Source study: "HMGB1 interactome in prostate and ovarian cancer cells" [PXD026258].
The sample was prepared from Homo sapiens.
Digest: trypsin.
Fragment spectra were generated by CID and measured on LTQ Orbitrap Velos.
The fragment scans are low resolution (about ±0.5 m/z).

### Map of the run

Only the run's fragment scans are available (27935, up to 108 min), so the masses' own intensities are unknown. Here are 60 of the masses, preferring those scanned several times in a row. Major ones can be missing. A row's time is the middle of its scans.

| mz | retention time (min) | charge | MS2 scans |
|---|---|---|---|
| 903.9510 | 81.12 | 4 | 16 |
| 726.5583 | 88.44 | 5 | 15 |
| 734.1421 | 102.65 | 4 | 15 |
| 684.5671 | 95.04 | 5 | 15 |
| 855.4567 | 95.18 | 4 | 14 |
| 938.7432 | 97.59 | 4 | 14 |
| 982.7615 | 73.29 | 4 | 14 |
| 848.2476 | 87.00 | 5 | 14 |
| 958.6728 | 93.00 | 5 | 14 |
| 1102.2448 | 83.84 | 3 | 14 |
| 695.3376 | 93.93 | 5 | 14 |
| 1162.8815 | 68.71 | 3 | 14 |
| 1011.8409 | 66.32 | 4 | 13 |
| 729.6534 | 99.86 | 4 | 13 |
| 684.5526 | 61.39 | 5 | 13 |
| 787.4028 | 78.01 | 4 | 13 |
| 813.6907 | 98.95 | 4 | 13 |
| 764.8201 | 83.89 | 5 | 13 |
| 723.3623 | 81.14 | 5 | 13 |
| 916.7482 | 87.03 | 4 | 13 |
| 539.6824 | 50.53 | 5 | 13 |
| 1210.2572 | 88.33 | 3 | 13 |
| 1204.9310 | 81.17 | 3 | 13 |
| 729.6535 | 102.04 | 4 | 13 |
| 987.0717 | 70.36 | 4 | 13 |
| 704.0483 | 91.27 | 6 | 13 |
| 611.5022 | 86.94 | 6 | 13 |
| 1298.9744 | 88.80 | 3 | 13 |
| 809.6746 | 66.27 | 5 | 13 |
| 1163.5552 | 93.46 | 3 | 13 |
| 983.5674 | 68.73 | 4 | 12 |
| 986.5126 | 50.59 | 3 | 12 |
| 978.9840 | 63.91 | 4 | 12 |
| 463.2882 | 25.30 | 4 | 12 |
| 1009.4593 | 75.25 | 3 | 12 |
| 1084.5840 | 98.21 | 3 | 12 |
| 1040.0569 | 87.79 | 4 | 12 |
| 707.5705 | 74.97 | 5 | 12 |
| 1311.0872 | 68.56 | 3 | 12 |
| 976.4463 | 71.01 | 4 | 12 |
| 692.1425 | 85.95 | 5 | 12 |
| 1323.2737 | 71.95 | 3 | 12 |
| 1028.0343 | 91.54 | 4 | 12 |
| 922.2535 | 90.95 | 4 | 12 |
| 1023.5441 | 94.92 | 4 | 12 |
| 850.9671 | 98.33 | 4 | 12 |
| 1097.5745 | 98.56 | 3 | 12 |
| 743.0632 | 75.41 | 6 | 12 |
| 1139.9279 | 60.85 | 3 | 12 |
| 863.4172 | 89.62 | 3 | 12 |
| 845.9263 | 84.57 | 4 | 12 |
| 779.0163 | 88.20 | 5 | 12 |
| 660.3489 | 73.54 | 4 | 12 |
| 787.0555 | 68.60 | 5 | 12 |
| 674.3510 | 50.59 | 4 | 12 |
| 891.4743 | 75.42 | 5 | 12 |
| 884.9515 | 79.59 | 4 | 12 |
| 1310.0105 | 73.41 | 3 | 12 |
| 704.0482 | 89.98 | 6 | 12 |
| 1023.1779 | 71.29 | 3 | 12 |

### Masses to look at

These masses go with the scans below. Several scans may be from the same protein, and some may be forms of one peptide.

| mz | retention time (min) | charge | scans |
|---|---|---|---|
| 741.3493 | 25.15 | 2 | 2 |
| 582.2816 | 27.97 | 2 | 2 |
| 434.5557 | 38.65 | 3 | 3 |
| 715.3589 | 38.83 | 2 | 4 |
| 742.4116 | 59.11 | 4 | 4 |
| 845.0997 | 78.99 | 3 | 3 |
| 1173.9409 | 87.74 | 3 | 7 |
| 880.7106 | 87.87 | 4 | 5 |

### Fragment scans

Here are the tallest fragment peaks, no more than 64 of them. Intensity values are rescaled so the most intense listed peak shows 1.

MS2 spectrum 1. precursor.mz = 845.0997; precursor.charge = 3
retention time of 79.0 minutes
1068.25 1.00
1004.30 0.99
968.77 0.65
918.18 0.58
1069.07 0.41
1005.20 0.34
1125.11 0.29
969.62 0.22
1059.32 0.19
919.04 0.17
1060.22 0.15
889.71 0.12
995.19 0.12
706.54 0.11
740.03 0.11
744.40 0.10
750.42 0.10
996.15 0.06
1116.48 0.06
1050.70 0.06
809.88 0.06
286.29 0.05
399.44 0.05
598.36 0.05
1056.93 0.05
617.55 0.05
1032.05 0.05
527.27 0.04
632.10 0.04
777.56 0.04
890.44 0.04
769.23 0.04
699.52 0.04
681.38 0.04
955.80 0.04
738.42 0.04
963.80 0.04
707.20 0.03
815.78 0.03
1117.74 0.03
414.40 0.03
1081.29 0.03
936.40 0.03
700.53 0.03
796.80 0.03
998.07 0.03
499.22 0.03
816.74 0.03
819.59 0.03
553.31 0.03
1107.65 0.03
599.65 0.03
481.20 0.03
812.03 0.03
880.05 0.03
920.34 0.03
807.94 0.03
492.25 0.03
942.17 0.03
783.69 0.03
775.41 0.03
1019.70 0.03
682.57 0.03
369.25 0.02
Matched peaks: 740.03 (y12++), 889.71 (y15++), 918.18 (y16++), 968.77 (y17++), 1004.30 (y18++), 1068.25 (y19++), 750.42 (y20+++), 286.29 (b3), 399.44 (b4), 527.27 (b5), 598.36 (b6), 1081.29 (b20++), 995.19 (y18-H2O++), 1059.32 (y19-H2O++), 706.54 (y19-H2O+++), 744.40 (y20-H2O+++)
First choice: ADVIQATGDAICIFRELQCLTPR, strong, 90%
Protein: FACT complex subunit SSRP1 (SSRP1, Q08945)

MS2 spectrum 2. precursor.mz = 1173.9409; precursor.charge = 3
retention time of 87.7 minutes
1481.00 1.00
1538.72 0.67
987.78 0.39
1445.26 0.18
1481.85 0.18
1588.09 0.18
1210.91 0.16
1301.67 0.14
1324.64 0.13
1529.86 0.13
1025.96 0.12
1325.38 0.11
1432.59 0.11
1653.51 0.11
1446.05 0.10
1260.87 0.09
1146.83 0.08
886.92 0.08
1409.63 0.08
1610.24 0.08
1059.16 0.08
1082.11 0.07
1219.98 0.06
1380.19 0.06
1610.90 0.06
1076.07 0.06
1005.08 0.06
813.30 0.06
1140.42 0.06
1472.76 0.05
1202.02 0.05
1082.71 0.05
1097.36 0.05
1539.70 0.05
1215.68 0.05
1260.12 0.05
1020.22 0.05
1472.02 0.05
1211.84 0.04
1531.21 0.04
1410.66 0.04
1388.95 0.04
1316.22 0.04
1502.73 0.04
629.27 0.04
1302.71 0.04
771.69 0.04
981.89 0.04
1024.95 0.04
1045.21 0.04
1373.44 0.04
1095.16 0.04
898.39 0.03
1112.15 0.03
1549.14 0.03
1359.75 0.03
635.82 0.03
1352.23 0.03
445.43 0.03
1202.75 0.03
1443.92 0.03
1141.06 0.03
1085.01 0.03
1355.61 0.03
Matched peaks: 771.69 (y6), 1082.11 (y17++), 1146.83 (y18++), 1210.91 (y19++), 1260.12 (y20++), 1324.64 (y21++), 1388.95 (y22++), 1432.59 (y23++), 1481.00 (y24++), 987.78 (y24+++), 1538.72 (y25++), 1025.96 (y25+++), 1588.09 (y26++), 1653.51 (y27++), 445.43 (b4), 1005.08 (b17++), 1301.67 (b22-H2O++)
First choice: TLMVDPSQEVQENYNFLLQLQEELLKELR, very strong, 99%
Protein: FACT complex subunit SPT16 (SUPT16H, Q9Y5B9)

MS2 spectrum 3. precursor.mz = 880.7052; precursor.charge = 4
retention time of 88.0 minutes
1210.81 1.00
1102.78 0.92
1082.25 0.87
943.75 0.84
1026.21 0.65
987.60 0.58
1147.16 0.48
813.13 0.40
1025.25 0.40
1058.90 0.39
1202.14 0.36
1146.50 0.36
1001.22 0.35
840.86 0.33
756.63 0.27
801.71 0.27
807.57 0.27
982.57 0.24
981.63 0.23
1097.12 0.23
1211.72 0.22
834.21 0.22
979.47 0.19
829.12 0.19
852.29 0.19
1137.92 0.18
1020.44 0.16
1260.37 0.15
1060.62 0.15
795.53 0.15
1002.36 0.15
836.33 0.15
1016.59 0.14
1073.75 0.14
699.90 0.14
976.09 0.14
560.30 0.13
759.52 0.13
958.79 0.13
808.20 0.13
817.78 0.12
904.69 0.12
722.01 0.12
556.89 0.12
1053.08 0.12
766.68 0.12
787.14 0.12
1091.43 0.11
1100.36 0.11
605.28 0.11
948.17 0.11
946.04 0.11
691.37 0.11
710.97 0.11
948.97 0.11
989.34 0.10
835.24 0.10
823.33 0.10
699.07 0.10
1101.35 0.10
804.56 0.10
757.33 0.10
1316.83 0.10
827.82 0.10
The same neutral mass as scan 2, at another charge and at about the same time. The peaks in common include that scan's y17++, y18++, y19++, y20++, y24+++ and y25+++.
Matched peaks: 756.63 (y12++), 813.13 (y13++), 943.75 (y15++), 1025.25 (y16++), 1082.25 (y17++), 1146.50 (y18++), 1210.81 (y19++), 1260.37 (y20++), 840.86 (y20+++), 987.60 (y24+++), 1026.21 (y25+++), 1058.90 (y26+++), 1102.78 (y27+++), 560.30 (b5), 1001.22 (b9), 1100.36 (b10), 817.78 (b14++), 1002.36 (b9 isotope), 1101.35 (b10 isotope)
First choice: TLMVDPSQEVQENYNFLLQLQEELLKELR, strong, 90%
Protein: FACT complex subunit SPT16 (SUPT16H, Q9Y5B9)

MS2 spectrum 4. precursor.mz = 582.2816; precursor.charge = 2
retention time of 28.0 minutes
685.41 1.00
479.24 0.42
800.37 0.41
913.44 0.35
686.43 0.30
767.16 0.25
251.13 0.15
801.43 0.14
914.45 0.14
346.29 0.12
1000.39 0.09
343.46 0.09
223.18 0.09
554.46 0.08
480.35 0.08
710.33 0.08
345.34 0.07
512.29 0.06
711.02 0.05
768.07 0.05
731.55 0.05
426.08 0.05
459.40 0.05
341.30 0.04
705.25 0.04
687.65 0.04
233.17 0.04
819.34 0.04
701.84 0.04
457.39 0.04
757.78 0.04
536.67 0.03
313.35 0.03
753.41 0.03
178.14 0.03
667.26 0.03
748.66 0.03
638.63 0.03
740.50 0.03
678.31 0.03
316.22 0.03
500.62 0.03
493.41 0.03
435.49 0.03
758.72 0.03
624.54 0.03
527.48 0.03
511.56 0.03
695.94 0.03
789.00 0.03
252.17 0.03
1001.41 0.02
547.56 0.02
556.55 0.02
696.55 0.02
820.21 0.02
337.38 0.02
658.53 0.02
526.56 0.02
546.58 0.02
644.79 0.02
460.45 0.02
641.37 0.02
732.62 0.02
Matched peaks: 345.34 (y3), 459.40 (y4), 685.41 (y6), 343.46 (y6++), 800.37 (y7), 913.44 (y8), 251.13 (b2), 479.24 (b4), 705.25 (b6), 819.34 (b7), 233.17 (b2-H2O), 346.29 (b3-H2O), 223.18 (a2), 1000.39 (y9 or b9-NH3), 480.35 (b4 isotope), 686.43 (y6 isotope), 801.43 (y7 isotope), 820.21 (b7 isotope), 914.45 (y8 isotope)
First choice: YSLDPENPTK, very strong, 99%
Protein: Large ribosomal subunit protein uL22 (RPL17, P18621)

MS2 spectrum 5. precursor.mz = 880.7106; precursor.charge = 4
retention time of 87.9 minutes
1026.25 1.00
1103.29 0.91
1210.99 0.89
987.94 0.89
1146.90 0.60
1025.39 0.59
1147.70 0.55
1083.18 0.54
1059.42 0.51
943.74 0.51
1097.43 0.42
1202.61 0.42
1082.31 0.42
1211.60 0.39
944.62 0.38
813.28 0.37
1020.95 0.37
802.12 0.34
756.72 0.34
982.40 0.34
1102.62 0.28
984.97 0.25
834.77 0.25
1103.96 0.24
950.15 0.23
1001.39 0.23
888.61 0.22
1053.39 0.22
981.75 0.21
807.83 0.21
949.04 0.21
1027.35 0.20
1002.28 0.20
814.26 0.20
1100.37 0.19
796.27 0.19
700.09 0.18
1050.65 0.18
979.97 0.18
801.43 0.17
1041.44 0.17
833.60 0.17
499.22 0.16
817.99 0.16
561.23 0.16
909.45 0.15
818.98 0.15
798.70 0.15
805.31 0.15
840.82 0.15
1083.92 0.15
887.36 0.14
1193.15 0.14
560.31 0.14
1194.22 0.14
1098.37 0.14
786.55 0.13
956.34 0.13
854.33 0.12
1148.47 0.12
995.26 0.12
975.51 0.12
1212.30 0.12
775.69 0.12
The same neutral mass as scan 2, at another charge and at about the same time. The peaks in common include scan 2's y17++, y18++, y19++ and y25+++.
Matched peaks: 700.09 (y11++), 756.72 (y12++), 813.28 (y13++), 943.74 (y15++), 1025.39 (y16++), 1082.31 (y17++), 1146.90 (y18++), 1210.99 (y19++), 1026.25 (y25+++), 560.31 (b5), 1001.39 (b9), 1100.37 (b10), 817.99 (b14++), 854.33 (b8-H2O)
First choice: TLMVDPSQEVQENYNFLLQLQEELLKELR, strong, 90%
Protein: FACT complex subunit SPT16 (SUPT16H, Q9Y5B9)

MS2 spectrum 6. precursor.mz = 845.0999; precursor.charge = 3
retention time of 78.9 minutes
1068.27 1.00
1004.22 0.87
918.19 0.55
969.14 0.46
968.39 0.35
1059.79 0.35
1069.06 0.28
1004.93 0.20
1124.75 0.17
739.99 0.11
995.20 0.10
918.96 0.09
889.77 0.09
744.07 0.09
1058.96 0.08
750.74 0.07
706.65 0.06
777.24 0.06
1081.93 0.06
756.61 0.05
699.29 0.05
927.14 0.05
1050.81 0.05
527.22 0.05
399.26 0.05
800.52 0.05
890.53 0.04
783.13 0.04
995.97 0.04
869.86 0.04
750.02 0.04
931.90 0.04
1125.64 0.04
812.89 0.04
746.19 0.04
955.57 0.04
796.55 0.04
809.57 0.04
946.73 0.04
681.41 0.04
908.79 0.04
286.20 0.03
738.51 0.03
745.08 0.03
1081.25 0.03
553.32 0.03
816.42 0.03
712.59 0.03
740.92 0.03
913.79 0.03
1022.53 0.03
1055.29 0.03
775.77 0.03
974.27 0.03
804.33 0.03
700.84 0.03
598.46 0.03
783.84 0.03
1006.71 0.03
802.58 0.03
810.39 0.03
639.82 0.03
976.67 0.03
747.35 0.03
Same precursor as scan 1 and at about the same time. Recurring here: scan 1's b5, b6, y12++, y15++, y16++, y17++, y18++ and y19++.
Matched peaks: 739.99 (y12++), 796.55 (y13++), 889.77 (y15++), 918.19 (y16++), 968.39 (y17++), 1004.22 (y18++), 1068.27 (y19++), 1124.75 (y20++), 286.20 (b3), 399.26 (b4), 527.22 (b5), 598.46 (b6), 995.20 (y18-H2O++), 1058.96 (y19-H2O++), 744.07 (y20-H2O+++)
First choice: ADVIQATGDAICIFRELQCLTPR, strong, 90%
Protein: FACT complex subunit SSRP1 (SSRP1, Q08945)

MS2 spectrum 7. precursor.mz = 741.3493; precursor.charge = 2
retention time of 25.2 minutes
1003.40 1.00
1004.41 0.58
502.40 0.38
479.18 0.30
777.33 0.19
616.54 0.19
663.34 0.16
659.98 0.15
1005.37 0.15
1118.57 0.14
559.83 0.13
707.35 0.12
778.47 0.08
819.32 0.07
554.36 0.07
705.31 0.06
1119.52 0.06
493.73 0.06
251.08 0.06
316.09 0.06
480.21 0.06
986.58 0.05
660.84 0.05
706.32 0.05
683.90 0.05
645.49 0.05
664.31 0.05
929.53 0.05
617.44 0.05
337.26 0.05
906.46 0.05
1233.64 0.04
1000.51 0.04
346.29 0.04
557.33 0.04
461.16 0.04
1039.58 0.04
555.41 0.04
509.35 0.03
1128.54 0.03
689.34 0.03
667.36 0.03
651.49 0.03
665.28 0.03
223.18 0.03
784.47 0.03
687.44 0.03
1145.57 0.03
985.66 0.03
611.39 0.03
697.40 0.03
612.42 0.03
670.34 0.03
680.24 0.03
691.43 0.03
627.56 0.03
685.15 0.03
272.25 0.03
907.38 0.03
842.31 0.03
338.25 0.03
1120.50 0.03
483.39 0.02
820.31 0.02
Relative to scan 4, this peptide measures about 318.14 Da heavier. Shared peaks include that scan's b2, b4, b6 and b7. Moved by the same mass, divided by the ion's charge: scan 4's y3 to 663.34 (y6 here), y4 to 777.33 (y7 here), y6 to 1003.40 (y9 here), y6++ to 502.40 (y9++ here), y7 to 1118.57 (y10 here).
Matched peaks: 337.26 (y3), 663.34 (y6), 777.33 (y7), 906.46 (y8), 1003.40 (y9), 502.40 (y9++), 1118.57 (y10), 559.83 (y10++), 616.54 (y11++), 659.98 (y12++), 251.08 (b2), 479.18 (b4), 705.31 (b6), 819.32 (b7), 1145.57 (b10), 346.29 (b3-H2O), 461.16 (b4-H2O), 1128.54 (b10-NH3), 223.18 (a2), 480.21 (b4 isotope), 664.31 (y6 isotope), 778.47 (y7 isotope), 820.31 (b7 isotope), 907.38 (y8 isotope), 1004.41 (y9 isotope), 1119.52 (y10 isotope)
First choice: YSLDPENPTKSCK, strong, 90%
Protein: Large ribosomal subunit protein uL22 (RPL17, P18621)

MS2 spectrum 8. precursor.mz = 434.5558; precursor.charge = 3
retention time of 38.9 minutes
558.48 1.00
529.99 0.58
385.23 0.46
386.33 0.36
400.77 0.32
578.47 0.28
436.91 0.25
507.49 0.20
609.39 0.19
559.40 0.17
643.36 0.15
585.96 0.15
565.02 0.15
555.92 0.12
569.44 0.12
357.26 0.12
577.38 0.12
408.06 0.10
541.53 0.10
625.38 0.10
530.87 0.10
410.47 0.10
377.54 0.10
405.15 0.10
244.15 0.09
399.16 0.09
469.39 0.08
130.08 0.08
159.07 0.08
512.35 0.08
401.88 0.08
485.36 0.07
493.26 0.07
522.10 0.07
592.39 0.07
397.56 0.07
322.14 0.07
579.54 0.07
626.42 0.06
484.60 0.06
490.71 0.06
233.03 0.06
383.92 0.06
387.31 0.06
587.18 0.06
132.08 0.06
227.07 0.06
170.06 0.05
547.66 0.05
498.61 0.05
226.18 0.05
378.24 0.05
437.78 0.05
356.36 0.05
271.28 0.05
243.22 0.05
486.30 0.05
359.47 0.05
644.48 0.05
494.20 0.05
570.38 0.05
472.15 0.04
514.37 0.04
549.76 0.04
Matched peaks: 643.36 (y5), 558.48 (y9++), 578.47 (b9++), 130.08 (y1-NH3), 244.15 (y2 or b2), 436.91 (y7++ or b7++), 529.99 (y8++ or b8++), 569.44 (b9-H2O++ or y4-NH3), 159.07 (W immonium), 644.48 (y5 isotope)
First choice: WGWTQGRWPK, very strong, 99%
Protein: Large ribosomal subunit protein uL22 (RPL17, P18621)

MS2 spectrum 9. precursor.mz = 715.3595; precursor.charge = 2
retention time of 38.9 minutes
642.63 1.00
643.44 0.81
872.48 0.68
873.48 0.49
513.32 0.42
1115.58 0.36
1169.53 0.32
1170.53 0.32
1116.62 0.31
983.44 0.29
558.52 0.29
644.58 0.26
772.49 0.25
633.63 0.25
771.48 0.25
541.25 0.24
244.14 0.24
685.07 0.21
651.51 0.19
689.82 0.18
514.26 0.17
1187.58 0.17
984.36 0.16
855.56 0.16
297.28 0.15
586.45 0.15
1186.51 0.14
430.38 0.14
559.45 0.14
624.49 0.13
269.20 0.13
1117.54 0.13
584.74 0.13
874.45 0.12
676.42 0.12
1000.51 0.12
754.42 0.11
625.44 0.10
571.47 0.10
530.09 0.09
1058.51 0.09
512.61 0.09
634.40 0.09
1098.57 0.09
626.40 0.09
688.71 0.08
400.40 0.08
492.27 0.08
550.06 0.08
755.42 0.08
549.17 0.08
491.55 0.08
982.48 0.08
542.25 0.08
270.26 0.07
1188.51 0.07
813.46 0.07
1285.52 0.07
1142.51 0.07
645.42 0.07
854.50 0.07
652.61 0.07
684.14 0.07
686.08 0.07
Matched peaks: 244.14 (y2), 430.38 (y3), 586.45 (y4), 643.44 (y5), 771.48 (y6), 872.48 (y7), 1058.51 (y8), 1115.58 (y9), 558.52 (y9++), 651.51 (y10++), 1000.51 (b8), 1186.51 (b9), 754.42 (y6-NH3), 854.50 (y7-H2O), 1098.57 (y9-NH3), 297.28 (b2-H2O), 541.25 (b4-NH3), 982.48 (b8-H2O), 983.44 (b8-NH3), 1169.53 (b9-NH3), 642.63 (b10++ or y10-H2O++), 542.25 (b4-NH3 isotope), 644.58 (y5 isotope), 873.48 (y7 isotope), 984.36 (b8-NH3 isotope), 1116.62 (y9 isotope)
First choice: QWGWTQGRWPK, very strong, 99%
Protein: Large ribosomal subunit protein uL22 (RPL17, P18621)

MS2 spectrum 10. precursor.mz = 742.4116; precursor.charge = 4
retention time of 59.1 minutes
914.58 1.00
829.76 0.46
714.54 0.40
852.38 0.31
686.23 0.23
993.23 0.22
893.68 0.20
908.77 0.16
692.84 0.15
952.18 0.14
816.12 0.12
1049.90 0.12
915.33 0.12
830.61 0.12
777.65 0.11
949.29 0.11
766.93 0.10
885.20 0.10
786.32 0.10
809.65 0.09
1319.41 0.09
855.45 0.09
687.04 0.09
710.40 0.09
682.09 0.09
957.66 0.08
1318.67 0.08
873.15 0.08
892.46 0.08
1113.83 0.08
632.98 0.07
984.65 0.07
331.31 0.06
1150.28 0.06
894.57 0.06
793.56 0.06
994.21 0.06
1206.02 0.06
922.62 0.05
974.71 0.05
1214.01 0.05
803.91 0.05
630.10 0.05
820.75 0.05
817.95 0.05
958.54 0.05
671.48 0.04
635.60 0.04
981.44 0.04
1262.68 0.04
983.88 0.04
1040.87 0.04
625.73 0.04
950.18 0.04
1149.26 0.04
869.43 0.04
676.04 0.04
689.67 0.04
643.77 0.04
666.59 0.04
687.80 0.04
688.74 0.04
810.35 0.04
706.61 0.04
Matched peaks: 331.31 (y2), 786.32 (y13++), 829.76 (y14++), 893.68 (y15++), 957.66 (y16++), 993.23 (y17++), 1049.90 (y18++), 1113.83 (y19++), 1149.26 (y20++), 809.65 (y21+++), 852.38 (y22+++), 914.58 (y24+++), 952.18 (y25+++), 869.43 (b8), 855.45 (b16++), 1318.67 (b24++)
First choice: ILGEKEAKLAQQSQALQELISELDRR, very strong, 99%
Protein: E3 ubiquitin-protein ligase TRIM21 (TRIM21, P19474)

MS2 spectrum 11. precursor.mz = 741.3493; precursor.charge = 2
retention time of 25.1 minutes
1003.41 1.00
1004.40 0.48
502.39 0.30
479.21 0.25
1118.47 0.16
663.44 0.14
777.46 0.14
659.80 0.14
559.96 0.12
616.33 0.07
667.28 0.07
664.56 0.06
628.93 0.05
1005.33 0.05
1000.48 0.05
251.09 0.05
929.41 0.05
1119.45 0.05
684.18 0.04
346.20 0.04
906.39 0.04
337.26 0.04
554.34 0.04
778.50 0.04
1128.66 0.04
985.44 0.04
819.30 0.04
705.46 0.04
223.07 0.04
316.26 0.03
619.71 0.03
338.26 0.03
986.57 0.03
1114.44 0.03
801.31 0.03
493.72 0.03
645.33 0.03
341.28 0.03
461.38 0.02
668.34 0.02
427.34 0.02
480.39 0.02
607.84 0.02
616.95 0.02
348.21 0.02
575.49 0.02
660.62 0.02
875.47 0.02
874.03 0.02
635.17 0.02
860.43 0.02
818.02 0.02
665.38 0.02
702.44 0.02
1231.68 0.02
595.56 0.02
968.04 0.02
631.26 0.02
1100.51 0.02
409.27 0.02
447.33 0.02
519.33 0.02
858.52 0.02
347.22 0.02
Same precursor as scan 7 and at about the same time. Recurring here: that scan's y7, y8, y9, y9++, y10, y10++, y11++ and y12++.
Matched peaks: 337.26 (y3), 663.44 (y6), 777.46 (y7), 906.39 (y8), 1003.41 (y9), 502.39 (y9++), 1118.47 (y10), 559.96 (y10++), 616.33 (y11++), 659.80 (y12++), 251.09 (b2), 479.21 (b4), 705.46 (b6), 819.30 (b7), 645.33 (y6-H2O), 985.44 (y9-H2O), 1100.51 (y10-H2O), 346.20 (b3-H2O), 461.38 (b4-H2O), 801.31 (b7-H2O), 1000.48 (b9-NH3), 1128.66 (b10-NH3), 223.07 (a2), 480.39 (b4 isotope), 664.56 (y6 isotope), 778.50 (y7 isotope), 1004.40 (y9 isotope), 1119.45 (y10 isotope)
First choice: YSLDPENPTKSCK, strong, 90%
Protein: Large ribosomal subunit protein uL22 (RPL17, P18621)

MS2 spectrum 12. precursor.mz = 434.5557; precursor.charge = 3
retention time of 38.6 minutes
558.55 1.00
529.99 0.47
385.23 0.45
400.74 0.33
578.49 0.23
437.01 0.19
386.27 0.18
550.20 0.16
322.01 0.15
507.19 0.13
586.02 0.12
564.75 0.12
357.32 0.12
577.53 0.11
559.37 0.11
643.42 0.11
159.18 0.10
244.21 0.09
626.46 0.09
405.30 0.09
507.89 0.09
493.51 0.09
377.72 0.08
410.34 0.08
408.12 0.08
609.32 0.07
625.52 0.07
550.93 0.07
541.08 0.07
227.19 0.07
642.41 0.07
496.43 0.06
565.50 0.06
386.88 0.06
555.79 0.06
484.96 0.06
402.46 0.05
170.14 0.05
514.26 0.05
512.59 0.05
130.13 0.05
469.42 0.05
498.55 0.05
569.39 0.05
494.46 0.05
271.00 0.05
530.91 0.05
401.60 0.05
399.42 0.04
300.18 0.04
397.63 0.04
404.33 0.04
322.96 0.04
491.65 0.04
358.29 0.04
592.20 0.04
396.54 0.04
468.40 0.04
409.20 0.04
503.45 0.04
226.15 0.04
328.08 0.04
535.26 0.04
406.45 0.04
Same precursor as scan 8 and at about the same time. Shared peaks include that scan's b9++, y5 and y9++.
Matched peaks: 643.42 (y5), 558.55 (y9++), 578.49 (b9++), 244.21 (y2 or b2), 437.01 (y7++ or b7++), 529.99 (y8++ or b8++), 159.18 (W immonium)
First choice: WGWTQGRWPK, very strong, 99%
Protein: Large ribosomal subunit protein uL22 (RPL17, P18621)

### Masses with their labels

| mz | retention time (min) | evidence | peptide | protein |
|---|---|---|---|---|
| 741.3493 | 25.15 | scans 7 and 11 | YSLDPENPTKSCK | RPL17 |
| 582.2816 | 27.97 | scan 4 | YSLDPENPTK | RPL17 |
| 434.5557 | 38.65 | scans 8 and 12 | WGWTQGRWPK | RPL17 |
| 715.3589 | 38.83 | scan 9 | QWGWTQGRWPK | RPL17 |
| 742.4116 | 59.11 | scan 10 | ILGEKEAKLAQQSQALQELISELDRR | TRIM21 |
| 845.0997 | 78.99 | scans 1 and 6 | ADVIQATGDAICIFRELQCLTPR | SSRP1 |
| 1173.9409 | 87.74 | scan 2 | TLMVDPSQEVQENYNFLLQLQEELLKELR | SUPT16H |
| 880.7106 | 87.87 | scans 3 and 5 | TLMVDPSQEVQENYNFLLQLQEELLKELR | SUPT16H |

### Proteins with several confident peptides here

- Scans 4, 7, 8, 9, 11 and 12: 4 peptides of Large ribosomal subunit protein uL22 (RPL17, P18621). These scans cover residues 4-16 and 75-85 of its 184 residues.